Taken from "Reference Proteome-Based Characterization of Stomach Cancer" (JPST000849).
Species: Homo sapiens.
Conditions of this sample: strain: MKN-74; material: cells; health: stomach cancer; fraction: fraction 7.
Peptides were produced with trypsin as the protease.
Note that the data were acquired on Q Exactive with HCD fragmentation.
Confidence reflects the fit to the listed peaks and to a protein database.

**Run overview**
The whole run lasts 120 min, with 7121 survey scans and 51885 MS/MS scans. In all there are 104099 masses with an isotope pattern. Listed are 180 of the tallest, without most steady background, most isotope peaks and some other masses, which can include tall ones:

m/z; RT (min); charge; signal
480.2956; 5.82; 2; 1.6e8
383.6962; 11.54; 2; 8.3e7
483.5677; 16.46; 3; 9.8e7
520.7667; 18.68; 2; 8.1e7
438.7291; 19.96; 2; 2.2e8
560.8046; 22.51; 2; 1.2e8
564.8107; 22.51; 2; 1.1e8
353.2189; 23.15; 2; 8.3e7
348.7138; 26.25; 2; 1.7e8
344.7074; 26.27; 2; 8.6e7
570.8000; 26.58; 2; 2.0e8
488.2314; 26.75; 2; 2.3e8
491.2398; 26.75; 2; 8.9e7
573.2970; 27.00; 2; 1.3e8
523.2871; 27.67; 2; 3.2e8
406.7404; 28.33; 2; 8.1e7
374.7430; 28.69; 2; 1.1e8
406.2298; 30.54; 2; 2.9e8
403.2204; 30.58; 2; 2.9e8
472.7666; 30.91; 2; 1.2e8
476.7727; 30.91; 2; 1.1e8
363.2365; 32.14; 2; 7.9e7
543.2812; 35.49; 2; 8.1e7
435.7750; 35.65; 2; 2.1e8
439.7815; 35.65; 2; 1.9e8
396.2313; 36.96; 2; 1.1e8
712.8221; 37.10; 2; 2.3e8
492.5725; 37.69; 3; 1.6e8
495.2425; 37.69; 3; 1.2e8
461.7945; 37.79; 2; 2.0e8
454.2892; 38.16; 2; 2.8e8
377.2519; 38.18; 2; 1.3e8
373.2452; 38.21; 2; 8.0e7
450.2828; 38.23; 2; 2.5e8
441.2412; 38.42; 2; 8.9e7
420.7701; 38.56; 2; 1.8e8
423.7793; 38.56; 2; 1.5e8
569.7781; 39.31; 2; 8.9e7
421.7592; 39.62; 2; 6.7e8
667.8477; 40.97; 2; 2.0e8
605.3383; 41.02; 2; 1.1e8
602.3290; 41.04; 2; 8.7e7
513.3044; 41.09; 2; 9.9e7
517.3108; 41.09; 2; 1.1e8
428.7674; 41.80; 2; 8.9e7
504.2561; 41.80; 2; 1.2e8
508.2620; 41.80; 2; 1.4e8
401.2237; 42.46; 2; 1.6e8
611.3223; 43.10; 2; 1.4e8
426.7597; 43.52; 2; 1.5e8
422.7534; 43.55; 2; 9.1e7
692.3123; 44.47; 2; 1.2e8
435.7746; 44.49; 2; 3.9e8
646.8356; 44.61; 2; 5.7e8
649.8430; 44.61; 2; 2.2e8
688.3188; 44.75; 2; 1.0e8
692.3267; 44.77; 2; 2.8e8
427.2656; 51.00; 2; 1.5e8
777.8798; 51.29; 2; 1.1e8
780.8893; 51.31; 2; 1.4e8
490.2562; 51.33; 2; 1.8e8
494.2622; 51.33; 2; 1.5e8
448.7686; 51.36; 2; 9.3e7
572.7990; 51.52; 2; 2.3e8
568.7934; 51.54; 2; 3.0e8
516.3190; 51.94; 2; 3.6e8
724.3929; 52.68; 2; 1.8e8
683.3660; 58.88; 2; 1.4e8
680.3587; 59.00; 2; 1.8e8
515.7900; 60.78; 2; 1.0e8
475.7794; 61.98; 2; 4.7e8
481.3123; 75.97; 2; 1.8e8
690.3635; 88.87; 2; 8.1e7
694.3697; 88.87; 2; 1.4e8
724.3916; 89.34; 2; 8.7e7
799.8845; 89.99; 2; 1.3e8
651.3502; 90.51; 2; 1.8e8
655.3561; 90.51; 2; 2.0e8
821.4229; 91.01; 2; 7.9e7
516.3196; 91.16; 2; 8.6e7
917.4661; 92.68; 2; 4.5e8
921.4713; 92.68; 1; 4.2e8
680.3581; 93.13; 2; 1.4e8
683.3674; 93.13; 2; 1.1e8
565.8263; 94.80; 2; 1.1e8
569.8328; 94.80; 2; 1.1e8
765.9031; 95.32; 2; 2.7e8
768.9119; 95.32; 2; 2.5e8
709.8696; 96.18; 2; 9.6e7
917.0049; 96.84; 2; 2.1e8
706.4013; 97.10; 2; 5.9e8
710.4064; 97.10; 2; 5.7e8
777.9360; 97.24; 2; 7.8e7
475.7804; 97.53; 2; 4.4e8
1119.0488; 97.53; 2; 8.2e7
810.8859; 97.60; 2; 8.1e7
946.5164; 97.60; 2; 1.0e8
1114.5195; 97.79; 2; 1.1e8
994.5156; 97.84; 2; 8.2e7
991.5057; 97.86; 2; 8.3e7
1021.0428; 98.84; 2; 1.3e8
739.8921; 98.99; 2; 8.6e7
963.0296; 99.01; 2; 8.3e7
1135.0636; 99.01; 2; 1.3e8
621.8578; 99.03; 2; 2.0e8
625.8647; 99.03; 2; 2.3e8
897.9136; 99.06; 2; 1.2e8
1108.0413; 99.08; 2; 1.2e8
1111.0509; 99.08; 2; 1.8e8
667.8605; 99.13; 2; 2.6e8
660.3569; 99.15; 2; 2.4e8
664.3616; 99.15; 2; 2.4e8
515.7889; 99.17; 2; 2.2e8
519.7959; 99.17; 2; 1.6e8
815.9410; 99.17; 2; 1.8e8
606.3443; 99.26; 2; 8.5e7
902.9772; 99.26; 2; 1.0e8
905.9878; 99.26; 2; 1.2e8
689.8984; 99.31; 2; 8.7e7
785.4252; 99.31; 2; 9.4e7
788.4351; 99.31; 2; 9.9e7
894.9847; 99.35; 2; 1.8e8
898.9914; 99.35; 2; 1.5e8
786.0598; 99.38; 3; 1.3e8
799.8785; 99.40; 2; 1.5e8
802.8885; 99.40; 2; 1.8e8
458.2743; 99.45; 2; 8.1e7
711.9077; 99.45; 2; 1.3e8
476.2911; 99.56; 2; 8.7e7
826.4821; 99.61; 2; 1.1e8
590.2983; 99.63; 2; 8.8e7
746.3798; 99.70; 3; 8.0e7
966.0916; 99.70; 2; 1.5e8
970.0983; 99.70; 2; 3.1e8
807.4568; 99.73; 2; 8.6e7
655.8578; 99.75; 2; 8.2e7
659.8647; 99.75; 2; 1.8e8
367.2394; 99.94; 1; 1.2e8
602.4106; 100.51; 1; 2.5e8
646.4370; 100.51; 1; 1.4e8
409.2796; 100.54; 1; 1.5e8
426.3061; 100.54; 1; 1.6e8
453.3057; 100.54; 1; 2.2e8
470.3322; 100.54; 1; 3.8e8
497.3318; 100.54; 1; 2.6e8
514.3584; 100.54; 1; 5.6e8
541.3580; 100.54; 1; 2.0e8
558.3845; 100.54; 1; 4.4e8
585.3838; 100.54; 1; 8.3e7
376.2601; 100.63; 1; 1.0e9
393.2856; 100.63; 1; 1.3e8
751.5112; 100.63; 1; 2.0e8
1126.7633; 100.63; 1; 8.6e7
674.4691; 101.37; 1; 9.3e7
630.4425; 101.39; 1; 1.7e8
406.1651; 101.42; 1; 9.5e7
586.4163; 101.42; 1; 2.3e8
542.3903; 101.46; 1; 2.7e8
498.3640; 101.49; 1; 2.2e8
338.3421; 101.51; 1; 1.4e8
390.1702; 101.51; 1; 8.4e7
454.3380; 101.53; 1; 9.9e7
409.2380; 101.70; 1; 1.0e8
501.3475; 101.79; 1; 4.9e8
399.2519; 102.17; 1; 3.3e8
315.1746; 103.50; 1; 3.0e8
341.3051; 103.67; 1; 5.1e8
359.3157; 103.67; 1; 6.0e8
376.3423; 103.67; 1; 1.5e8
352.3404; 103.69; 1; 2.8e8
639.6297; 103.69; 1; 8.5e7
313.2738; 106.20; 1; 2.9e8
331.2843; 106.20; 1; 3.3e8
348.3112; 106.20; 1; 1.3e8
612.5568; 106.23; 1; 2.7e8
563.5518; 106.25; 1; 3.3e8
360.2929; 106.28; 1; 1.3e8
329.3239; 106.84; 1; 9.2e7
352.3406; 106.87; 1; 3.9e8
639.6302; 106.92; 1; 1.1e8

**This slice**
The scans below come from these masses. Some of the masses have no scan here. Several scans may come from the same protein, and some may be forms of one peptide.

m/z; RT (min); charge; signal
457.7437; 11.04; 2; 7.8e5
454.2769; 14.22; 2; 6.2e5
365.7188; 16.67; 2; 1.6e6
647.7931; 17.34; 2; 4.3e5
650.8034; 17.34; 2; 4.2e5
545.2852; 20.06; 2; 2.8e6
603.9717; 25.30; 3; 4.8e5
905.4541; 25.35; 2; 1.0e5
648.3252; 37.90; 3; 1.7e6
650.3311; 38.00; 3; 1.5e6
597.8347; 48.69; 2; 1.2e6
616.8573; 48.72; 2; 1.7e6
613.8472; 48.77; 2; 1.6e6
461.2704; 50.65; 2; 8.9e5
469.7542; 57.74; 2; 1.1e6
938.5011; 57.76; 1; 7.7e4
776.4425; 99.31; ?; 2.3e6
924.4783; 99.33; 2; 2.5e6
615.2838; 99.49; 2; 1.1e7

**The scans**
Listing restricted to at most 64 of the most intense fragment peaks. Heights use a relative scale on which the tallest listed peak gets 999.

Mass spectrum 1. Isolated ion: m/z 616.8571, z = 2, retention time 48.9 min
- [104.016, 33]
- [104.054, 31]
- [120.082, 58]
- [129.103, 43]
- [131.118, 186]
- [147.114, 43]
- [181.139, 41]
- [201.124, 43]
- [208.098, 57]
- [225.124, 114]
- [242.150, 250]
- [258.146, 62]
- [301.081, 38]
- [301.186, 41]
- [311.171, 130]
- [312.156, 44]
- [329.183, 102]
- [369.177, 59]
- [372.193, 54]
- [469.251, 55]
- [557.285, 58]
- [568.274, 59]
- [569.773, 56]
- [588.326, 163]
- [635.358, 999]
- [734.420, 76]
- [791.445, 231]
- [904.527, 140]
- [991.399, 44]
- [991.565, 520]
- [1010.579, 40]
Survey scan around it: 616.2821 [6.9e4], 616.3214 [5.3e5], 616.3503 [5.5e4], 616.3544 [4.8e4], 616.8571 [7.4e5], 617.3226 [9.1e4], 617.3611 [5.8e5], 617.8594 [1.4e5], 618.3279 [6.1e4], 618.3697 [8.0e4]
Best candidate: LQSLGVPGAAASR(+6)
Posterior probability: 0.99
Protein: Magnesium-dependent phosphatase 1 (MDP1, Q86V88)
Marked peaks:
y1: 181.139
y7: 635.358
y8: 734.420
y9: 791.445
y10: 904.527
y11: 991.565
b2: 242.150
b3: 329.183
b2-NH3: 225.124
b3-H2O: 311.171
b3-NH3: 312.156
a3: 301.186
SL internal: 201.124
SLG internal: 258.146

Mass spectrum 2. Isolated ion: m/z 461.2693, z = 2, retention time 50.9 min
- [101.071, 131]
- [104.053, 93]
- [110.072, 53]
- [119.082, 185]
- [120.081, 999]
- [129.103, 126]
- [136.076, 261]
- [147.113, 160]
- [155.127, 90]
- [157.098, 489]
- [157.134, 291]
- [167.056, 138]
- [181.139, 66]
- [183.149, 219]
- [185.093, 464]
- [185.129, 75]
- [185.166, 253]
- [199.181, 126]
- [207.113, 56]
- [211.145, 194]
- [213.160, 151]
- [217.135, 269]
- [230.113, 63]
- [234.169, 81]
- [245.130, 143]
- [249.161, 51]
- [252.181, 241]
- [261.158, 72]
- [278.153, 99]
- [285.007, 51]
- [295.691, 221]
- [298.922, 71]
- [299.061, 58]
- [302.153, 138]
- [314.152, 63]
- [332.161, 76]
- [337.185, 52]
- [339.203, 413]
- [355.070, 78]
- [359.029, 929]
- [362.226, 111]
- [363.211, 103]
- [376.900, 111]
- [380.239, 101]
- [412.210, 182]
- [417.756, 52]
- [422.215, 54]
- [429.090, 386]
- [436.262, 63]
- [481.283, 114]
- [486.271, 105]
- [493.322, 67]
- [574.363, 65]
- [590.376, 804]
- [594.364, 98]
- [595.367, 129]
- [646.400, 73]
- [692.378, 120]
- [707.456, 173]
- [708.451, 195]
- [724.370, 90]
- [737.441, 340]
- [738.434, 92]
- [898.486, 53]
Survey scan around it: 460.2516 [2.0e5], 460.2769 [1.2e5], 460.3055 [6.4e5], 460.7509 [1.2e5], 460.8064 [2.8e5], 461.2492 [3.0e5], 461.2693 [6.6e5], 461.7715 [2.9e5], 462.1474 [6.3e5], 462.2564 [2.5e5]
Best candidate: SPFPLQPK(+8)
Posterior probability: 0.99
Protein: Integrator complex subunit 14 (INTS14, Q96SY0)
Marked peaks:
y1: 155.127
y2: 252.181
y3: 380.239
y4: 493.322
y5: 590.376
y5++: 295.691
y6: 737.441
y7++: 417.756
b2: 185.093
b3: 332.161
y2-H2O: 234.169
y3-H2O: 362.226
y3-NH3: 363.211
b3-H2O: 314.152
a2: 157.098
PLQ internal: 339.203
FPLQ internal: 486.271
immonium Q: 101.071
immonium F: 120.081

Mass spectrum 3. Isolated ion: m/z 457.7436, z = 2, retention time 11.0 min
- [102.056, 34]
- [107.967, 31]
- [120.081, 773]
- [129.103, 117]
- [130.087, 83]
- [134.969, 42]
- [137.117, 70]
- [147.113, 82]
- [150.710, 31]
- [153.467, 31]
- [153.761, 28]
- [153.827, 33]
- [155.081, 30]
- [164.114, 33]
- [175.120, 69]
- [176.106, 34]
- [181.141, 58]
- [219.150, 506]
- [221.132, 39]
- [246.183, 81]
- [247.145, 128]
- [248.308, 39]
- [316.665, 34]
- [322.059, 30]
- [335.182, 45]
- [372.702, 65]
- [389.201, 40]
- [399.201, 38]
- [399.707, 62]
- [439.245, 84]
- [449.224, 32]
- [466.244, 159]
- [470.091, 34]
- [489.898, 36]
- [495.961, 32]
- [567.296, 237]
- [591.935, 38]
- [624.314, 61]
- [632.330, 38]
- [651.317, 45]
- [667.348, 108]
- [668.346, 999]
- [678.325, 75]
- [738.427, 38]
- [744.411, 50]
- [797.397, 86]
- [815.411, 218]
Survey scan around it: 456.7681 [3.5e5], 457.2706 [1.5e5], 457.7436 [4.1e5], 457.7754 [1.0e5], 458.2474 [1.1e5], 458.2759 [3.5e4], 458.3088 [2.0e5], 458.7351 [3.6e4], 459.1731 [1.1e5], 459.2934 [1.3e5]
Best candidate: VFTTNNGR(+6)
Posterior probability: 0.98
Protein: Histone deacetylase complex subunit SAP18 (SAP18, O00422)
Marked peaks:
y1: 181.141
y4: 466.244
y5: 567.296
y6: 668.346
y7: 815.411
b2: 247.145
y1-NH3: 164.114
y2-NH3: 221.132
y3-NH3: 335.182
y6-NH3: 651.317
y7-H2O: 797.397
y7-H2O++: 399.201
a2: 219.150
p-NH3++: 449.224
immonium F: 120.081

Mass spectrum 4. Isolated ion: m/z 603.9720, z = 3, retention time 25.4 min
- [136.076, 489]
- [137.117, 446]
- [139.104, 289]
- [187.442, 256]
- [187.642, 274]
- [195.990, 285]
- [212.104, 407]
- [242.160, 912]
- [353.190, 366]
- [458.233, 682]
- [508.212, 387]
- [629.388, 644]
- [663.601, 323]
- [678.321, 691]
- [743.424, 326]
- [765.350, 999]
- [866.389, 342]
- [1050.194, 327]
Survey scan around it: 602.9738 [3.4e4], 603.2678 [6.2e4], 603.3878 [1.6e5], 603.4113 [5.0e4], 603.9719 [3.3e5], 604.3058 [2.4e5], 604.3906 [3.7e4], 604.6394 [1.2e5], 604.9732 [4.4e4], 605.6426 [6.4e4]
Best candidate: K(+8)PNPLANSNTSGYSESK(+8)
Posterior probability: 0.90
Protein: E3 ubiquitin-protein ligase TRIP12 (TRIP12, Q14669)
Marked peaks:
y2: 242.160
y4: 458.233
y6: 678.321
y7: 765.350
y8: 866.389
b6: 629.388
b7: 743.424
y1-H2O: 137.117
y3-H2O: 353.190
PN internal: 212.104
immonium Y: 136.076

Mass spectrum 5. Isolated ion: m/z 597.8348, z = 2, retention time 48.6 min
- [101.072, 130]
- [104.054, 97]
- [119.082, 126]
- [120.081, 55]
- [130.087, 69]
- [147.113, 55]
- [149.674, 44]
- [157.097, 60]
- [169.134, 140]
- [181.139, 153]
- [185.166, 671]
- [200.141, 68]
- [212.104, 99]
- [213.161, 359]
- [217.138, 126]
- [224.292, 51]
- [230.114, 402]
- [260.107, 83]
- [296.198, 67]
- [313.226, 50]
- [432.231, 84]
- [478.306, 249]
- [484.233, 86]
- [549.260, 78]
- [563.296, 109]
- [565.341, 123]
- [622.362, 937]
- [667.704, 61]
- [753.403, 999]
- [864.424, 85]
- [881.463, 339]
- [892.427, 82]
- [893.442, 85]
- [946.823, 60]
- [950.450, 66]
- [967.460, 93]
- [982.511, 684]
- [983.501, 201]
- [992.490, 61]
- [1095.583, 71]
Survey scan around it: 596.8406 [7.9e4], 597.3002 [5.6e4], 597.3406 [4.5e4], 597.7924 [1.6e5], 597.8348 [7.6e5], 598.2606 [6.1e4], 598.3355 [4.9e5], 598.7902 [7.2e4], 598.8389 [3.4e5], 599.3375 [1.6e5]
Best candidate: VLTQMGSPSIR(+6)
Posterior probability: 0.99
Protein: Mothers against decapentaplegic homolog 3 (SMAD3, P84022)
Marked peaks:
y1: 181.139
y4: 478.306
y5: 565.341
y6: 622.362
y7: 753.403
y8: 881.463
y9: 982.511
y10: 1095.583
b2: 213.161
y8-H2O++: 432.231
b3-H2O: 296.198
a2: 185.166
TQ-H2O internal: 212.104
TQ internal: 230.114
QM internal: 260.107
immonium Q: 101.072
immonium M: 104.054

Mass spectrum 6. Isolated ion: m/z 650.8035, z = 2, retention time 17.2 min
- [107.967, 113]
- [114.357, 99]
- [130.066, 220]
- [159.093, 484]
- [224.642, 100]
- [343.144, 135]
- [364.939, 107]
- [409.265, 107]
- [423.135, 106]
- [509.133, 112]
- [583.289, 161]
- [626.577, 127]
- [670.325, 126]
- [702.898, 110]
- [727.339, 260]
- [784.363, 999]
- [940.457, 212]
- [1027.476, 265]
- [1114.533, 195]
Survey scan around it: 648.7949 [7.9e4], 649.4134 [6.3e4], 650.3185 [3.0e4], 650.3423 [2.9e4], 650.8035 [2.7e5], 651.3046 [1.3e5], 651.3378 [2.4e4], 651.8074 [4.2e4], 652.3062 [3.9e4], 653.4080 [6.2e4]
Best candidate: WSSGVGGSGGGSSGR(+6)
Posterior probability: 0.99
Protein: E3 ubiquitin-protein ligase UBR5 (UBR5, O95071)
Marked peaks:
y7: 583.289
y8: 670.325
y9: 727.339
y10: 784.363
y12: 940.457
y13: 1027.476
y14: 1114.533
b3-H2O: 343.144
immonium W: 159.093

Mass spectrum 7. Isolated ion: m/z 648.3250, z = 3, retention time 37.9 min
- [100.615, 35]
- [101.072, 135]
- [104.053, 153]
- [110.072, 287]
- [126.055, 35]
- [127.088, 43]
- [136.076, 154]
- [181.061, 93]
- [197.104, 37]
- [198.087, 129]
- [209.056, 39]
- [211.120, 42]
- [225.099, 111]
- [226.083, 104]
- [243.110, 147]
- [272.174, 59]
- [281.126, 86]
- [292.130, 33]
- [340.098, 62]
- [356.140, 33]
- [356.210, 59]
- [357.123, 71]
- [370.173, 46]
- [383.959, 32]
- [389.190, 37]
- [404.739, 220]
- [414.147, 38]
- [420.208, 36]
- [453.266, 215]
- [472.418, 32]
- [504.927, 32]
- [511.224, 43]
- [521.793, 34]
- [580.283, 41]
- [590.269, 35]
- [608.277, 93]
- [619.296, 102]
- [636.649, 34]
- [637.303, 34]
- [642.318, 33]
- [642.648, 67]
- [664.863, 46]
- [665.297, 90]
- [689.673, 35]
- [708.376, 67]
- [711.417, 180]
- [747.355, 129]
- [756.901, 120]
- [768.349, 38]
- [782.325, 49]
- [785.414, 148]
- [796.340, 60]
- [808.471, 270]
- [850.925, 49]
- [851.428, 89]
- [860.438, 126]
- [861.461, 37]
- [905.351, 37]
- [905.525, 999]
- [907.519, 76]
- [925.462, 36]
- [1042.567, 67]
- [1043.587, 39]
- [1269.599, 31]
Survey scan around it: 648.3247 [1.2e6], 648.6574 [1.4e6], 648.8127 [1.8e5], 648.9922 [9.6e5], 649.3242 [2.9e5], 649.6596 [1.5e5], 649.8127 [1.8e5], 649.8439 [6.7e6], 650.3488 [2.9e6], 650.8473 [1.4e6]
Best candidate: QNMGPSGQTHPPPQTLPR
Posterior probability: 0.99
Protein: RNA-binding protein 12 (RBM12, Q9NTZ6)
Marked peaks:
y2: 272.174
y6: 711.417
y6++: 356.210
y7: 808.471
y7++: 404.739
y8: 905.525
y8++: 453.266
y9++: 521.793
y12++: 664.863
y13++: 708.376
y14++: 756.901
y15++: 785.414
y16++: 850.925
b2: 243.110
b13++: 665.297
b2-H2O: 225.099
b2-NH3: 226.083
b3-H2O: 356.140
b3-NH3: 357.123
b4-NH3: 414.147
b8-H2O: 782.325
a1: 101.072
p-H2O+++: 642.318
p-NH3+++: 642.648
PSGQ internal: 370.173
PSGQTH internal: 608.277
immonium M: 104.053
immonium H: 110.072
y16++ 13C: 851.428

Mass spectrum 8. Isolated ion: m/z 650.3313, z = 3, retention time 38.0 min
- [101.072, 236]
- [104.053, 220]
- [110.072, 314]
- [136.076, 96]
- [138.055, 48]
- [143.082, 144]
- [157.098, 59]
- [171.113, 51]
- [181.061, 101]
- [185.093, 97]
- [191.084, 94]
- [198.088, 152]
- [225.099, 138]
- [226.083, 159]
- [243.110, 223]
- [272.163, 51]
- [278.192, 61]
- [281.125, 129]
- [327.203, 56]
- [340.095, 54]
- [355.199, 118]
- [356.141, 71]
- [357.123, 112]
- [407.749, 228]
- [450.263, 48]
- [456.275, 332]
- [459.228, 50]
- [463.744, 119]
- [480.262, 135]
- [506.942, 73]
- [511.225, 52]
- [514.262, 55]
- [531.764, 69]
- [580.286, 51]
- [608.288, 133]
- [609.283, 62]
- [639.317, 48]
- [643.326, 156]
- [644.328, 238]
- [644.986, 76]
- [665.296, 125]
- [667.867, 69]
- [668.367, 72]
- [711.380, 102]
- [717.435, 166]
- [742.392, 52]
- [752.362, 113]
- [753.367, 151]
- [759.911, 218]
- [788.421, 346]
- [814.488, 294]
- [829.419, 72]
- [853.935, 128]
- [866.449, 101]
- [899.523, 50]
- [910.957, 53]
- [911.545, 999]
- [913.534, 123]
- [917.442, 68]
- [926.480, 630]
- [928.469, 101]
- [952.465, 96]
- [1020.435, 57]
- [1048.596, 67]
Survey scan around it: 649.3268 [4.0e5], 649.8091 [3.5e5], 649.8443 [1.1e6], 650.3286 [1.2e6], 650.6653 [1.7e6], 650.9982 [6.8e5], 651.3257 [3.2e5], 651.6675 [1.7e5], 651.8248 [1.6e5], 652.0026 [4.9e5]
Relative to scan 7, the neutral mass is about 6.02 Da heavier. The peaks in common include that scan's b2 and b13++. Moved by the same mass, divided by the ion's charge: scan 7's y2 to 278.192, y6 to 717.435, y7 to 814.488, y7++ to 407.749, y8 to 911.545.
Best candidate: QNMGPSGQTHPPPQTLPR(+6)
Posterior probability: 0.99
Protein: RNA-binding protein 12 (RBM12, Q9NTZ6)
Marked peaks:
y2: 278.192
y6: 717.435
y7: 814.488
y7++: 407.749
y8: 911.545
y8++: 456.275
y9: 1048.596
y12++: 667.867
y13++: 711.380
y14++: 759.911
y15++: 788.421
y16++: 853.935
y17++: 910.957
b2: 243.110
b13++: 665.296
b2-H2O: 225.099
b2-NH3: 226.083
b3-H2O: 356.141
b3-NH3: 357.123
b10-H2O: 1020.435
a1: 101.072
p-H2O+++: 644.328
PS-CO internal: 157.098
PS internal: 185.093
immonium M: 104.053
immonium H: 110.072
y12++ 13C: 668.367

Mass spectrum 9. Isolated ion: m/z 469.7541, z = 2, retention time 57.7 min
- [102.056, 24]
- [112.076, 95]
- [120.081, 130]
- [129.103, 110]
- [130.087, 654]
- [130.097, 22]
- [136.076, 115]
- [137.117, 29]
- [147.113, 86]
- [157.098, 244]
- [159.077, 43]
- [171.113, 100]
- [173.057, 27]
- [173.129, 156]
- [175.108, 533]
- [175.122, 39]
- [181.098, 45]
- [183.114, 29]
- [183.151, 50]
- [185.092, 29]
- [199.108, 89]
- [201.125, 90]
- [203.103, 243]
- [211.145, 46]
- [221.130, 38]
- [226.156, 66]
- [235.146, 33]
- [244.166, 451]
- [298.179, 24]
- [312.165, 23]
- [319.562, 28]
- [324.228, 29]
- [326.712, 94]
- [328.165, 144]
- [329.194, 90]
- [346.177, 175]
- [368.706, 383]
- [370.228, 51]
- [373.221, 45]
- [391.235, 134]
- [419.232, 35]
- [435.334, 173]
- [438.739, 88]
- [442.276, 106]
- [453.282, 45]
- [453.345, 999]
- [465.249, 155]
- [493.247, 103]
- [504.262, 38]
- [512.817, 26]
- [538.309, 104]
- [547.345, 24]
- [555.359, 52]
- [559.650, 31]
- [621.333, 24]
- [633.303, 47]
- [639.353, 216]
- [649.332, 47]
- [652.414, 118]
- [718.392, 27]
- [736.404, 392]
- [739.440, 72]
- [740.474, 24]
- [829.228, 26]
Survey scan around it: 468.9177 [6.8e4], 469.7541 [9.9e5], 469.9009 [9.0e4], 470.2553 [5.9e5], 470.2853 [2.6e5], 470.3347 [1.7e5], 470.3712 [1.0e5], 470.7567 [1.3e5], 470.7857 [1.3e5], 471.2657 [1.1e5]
Best candidate: TTPTFFPK
Posterior probability: 0.99
Protein: Lysosomal alpha-glucosidase (GAA, P10253)
Marked peaks:
y1: 147.113
y2: 244.166
y3: 391.235
y4: 538.309
y5: 639.353
y6: 736.404
y6++: 368.706
y7++: 419.232
b2: 203.103
y1-H2O: 129.103
y1-NH3: 130.087
y2-H2O: 226.156
y6-H2O: 718.392
b2-H2O: 185.092
a2: 175.108
TP-CO internal: 171.113
TP-H2O internal: 181.098
TP internal: 199.108
PTF-H2O internal: 328.165
PTF internal: 346.177
PTFF internal: 493.247
immonium F: 120.081

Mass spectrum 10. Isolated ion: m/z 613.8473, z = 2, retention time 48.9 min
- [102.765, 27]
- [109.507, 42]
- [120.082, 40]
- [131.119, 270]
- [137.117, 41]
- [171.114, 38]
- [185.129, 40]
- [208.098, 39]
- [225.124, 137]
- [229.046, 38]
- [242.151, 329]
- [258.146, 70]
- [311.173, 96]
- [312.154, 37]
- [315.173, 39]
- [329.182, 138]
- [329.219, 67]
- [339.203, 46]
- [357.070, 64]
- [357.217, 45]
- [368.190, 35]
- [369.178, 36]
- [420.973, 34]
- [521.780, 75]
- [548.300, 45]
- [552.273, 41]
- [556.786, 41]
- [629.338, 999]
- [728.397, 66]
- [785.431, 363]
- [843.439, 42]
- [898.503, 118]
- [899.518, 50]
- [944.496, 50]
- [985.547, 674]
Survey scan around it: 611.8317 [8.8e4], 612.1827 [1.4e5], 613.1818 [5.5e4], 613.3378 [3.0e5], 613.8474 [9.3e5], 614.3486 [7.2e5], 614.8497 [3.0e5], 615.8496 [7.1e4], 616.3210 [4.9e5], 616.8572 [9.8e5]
Against scan 1, the neutral mass is about 6.02 Da lighter. The peaks in common include that scan's b2 and b3. Moved by the same mass: that scan's y7 to 629.338, y9 to 785.431, y10 to 898.503, y11 to 985.547.
Best candidate: LQSLGVPGAAASR
Posterior probability: 0.90
Protein: Magnesium-dependent phosphatase 1 (MDP1, Q86V88)
Marked peaks:
y7: 629.338
y7++: 315.173
y9: 785.431
y10: 898.503
y11: 985.547
b2: 242.151
b3: 329.182
y12-H2O++: 548.300
b2-NH3: 225.124
b3-H2O: 311.173
b3-NH3: 312.154
LG internal: 171.114
SLG internal: 258.146
SLGV internal: 357.217

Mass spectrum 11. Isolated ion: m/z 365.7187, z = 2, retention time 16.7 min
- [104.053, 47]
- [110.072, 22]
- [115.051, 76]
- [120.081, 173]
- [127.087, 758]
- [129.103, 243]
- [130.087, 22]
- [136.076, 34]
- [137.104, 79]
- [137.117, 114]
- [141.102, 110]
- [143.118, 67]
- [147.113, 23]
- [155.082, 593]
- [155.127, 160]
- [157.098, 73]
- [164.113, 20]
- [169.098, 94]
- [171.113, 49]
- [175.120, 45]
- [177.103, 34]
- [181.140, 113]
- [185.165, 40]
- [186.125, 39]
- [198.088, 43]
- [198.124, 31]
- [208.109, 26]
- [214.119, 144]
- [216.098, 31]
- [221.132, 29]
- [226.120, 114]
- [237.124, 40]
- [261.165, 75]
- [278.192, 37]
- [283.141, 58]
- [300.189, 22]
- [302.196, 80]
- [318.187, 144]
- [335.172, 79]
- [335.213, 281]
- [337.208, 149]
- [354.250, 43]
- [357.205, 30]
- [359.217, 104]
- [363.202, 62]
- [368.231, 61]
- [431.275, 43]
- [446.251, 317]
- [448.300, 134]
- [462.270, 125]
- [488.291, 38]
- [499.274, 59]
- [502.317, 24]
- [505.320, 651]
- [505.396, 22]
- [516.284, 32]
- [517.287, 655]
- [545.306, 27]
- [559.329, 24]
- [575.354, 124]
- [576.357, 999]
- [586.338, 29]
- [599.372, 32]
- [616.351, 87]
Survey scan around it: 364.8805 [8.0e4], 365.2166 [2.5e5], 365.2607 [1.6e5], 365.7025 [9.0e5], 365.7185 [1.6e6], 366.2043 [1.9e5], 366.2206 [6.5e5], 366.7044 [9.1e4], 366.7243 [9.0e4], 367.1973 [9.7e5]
Best candidate: GPAGLGPR(+6)
Posterior probability: 0.99
Protein: Eukaryotic translation initiation factor 4 gamma 1 (EIF4G1, Q04637)
Marked peaks:
y1: 181.140
y2: 278.192
y3: 335.213
y4: 448.300
y5: 505.320
y6: 576.357
y7++: 337.208
b2: 155.082
b3: 226.120
b4: 283.141
y1-NH3: 164.113
y2-NH3: 261.165
y3-NH3: 318.187
y4-NH3: 431.275
y5-NH3: 488.291
y6-NH3: 559.329
b3-H2O: 208.109
a2: 127.087
a3: 198.124
p-NH3++: 357.205
PA-CO internal: 141.102
GL-CO internal: 143.118
PA internal: 169.098
GL internal: 171.113

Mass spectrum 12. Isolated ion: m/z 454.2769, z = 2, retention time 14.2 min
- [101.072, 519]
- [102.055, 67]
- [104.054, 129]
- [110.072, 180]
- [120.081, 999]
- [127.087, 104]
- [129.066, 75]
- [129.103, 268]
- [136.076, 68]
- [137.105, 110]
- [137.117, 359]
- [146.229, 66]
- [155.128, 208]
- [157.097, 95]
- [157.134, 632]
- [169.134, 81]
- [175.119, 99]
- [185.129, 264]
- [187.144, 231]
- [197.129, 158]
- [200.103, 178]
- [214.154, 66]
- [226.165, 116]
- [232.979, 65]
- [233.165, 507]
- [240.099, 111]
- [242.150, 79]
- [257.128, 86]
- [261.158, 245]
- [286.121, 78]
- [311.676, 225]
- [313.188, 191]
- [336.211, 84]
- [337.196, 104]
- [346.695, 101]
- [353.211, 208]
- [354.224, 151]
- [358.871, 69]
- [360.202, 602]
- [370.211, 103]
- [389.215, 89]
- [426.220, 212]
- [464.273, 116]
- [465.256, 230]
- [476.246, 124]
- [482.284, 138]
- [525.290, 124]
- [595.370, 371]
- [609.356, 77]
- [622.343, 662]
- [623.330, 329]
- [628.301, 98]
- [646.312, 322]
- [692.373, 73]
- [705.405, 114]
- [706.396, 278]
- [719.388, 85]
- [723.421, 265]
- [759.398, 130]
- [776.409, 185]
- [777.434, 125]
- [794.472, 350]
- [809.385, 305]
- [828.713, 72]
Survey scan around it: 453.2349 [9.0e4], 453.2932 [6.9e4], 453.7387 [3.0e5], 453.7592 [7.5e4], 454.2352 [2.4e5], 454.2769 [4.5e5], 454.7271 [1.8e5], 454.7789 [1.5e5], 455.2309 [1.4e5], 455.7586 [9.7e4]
Best candidate: LAQIQQAK(+8)
Posterior probability: 0.99
Protein: Double-stranded RNA-binding protein Staufen homolog 1 (STAU1, O95793) (or a close relative)
Marked peaks:
y1: 155.128
y2: 226.165
y3: 354.224
y4: 482.284
y5: 595.370
y6: 723.421
y7: 794.472
b2: 185.129
b3: 313.188
y1-H2O: 137.117
y3-H2O: 336.211
y3-NH3: 337.196
y4-H2O: 464.273
y4-NH3: 465.256
y6-NH3: 706.396
y7-NH3: 777.434
a2: 157.134
QIQ internal: 370.211
immonium Q: 101.072

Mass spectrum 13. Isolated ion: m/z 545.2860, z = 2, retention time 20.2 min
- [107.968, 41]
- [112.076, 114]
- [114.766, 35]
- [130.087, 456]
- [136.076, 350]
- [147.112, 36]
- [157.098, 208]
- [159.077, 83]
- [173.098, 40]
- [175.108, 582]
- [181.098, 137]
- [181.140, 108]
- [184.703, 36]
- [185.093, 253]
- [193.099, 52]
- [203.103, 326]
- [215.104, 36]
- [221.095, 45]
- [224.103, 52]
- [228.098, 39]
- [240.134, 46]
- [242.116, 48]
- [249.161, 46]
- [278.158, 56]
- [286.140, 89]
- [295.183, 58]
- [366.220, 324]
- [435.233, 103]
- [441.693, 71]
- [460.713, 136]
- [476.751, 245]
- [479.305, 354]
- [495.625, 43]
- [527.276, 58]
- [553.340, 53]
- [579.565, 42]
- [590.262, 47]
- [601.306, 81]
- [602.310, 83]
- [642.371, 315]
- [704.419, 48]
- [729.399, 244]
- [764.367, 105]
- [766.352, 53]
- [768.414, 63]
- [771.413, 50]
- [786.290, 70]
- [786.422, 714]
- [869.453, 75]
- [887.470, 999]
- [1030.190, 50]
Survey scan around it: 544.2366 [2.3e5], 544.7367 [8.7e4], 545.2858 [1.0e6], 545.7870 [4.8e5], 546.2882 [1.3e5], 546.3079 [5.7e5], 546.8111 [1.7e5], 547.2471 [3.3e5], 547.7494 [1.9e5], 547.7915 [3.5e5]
Best candidate: TTTGSYIANR(+6)
Posterior probability: 0.99
Protein: Proteasome subunit beta type-6 (PSMB6, P28072)
Marked peaks:
y1: 181.140
y2: 295.183
y3: 366.220
y4: 479.305
y5: 642.371
y6: 729.399
y7: 786.422
y8: 887.470
b2: 203.103
y2-NH3: 278.158
y7-H2O: 768.414
y8-H2O: 869.453
y8-H2O++: 435.233
b2-H2O: 185.093
b3-H2O: 286.140
a2: 175.108
TG internal: 159.077
immonium Y: 136.076

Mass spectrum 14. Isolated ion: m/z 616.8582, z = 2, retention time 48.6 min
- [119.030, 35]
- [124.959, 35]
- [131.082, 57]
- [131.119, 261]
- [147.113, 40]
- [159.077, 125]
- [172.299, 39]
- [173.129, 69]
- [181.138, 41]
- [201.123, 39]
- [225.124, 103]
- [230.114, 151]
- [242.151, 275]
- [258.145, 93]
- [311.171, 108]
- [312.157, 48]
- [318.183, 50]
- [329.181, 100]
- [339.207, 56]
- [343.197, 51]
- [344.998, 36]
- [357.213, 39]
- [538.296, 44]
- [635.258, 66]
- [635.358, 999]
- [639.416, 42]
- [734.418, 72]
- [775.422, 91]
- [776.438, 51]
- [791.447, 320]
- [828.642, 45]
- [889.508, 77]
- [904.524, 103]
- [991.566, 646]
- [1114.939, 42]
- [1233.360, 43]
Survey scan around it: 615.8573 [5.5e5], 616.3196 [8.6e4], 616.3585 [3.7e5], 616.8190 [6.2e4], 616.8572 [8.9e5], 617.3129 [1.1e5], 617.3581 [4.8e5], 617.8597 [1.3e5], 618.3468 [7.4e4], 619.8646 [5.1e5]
Same precursor as scan 1 and at about the same time. Recurring here: that scan's b2, b3, y1, y7, y8, y9, y10 and y11.
Best candidate: LQSLGVPGAAASR(+6)
Posterior probability: 0.99
Protein: Magnesium-dependent phosphatase 1 (MDP1, Q86V88)
Marked peaks:
y1: 181.138
y3: 339.207
y6: 538.296
y7: 635.358
y7++: 318.183
y8: 734.418
y9: 791.447
y10: 904.524
y11: 991.566
b2: 242.151
b3: 329.181
b2-NH3: 225.124
b3-H2O: 311.171
b3-NH3: 312.157
AS-CO internal: 131.082
AS internal: 159.077
SL-CO internal: 173.129
SL internal: 201.123
AAS internal: 230.114
SLG internal: 258.145
SLGV internal: 357.213

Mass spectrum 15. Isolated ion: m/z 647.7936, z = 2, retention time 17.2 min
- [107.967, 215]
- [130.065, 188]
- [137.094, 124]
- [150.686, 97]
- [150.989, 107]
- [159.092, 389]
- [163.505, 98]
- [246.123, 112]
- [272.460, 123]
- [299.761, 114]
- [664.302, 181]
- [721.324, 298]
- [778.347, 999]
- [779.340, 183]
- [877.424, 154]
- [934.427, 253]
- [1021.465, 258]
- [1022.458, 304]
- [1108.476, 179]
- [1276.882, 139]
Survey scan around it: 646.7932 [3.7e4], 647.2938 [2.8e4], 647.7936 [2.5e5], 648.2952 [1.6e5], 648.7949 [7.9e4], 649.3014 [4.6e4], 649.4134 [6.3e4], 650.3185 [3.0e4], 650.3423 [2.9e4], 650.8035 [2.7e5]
Against scan 6, the neutral mass is about 6.02 Da lighter. Moved by the same mass: that scan's y8 to 664.302, y9 to 721.324, y10 to 778.347, y12 to 934.427, y13 to 1021.465.
Best candidate: WSSGVGGSGGGSSGR
Posterior probability: 0.99
Protein: E3 ubiquitin-protein ligase UBR5 (UBR5, O95071)
Marked peaks:
y8: 664.302
y9: 721.324
y10: 778.347
y11: 877.424
y12: 934.427
y13: 1021.465
a2: 246.123
immonium W: 159.092

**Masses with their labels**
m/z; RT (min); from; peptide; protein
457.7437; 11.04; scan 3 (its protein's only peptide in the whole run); VFTTNNGR(+6); SAP18 (rests on one peptide)
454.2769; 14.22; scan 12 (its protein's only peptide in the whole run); LAQIQQAK(+8); STAU1 (or a close relative) (rests on one peptide)
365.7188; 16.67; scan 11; GPAGLGPR(+6); EIF4G1
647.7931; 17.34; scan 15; WSSGVGGSGGGSSGR; UBR5
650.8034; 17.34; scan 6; WSSGVGGSGGGSSGR(+6); UBR5
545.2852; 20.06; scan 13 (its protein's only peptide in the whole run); TTTGSYIANR(+6); PSMB6 (rests on one peptide)
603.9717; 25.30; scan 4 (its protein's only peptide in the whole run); K(+8)PNPLANSNTSGYSESK(+8); TRIP12 (rests on one peptide)
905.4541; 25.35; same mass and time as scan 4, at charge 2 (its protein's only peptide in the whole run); K(+8)PNPLANSNTSGYSESK(+8); TRIP12 (rests on one peptide)
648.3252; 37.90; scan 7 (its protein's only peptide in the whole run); QNMGPSGQTHPPPQTLPR; RBM12 (rests on one peptide)
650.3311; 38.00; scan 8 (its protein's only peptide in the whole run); QNMGPSGQTHPPPQTLPR(+6); RBM12 (rests on one peptide)
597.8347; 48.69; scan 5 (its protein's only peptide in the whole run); VLTQMGSPSIR(+6); SMAD3 (rests on one peptide)
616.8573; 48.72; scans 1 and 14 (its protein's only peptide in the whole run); LQSLGVPGAAASR(+6); MDP1 (rests on one peptide)
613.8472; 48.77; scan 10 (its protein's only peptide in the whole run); LQSLGVPGAAASR; MDP1 (rests on one peptide)
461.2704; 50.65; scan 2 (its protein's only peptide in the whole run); SPFPLQPK(+8); INTS14 (rests on one peptide)
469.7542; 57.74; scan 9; TTPTFFPK; GAA
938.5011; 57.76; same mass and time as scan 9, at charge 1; TTPTFFPK; GAA
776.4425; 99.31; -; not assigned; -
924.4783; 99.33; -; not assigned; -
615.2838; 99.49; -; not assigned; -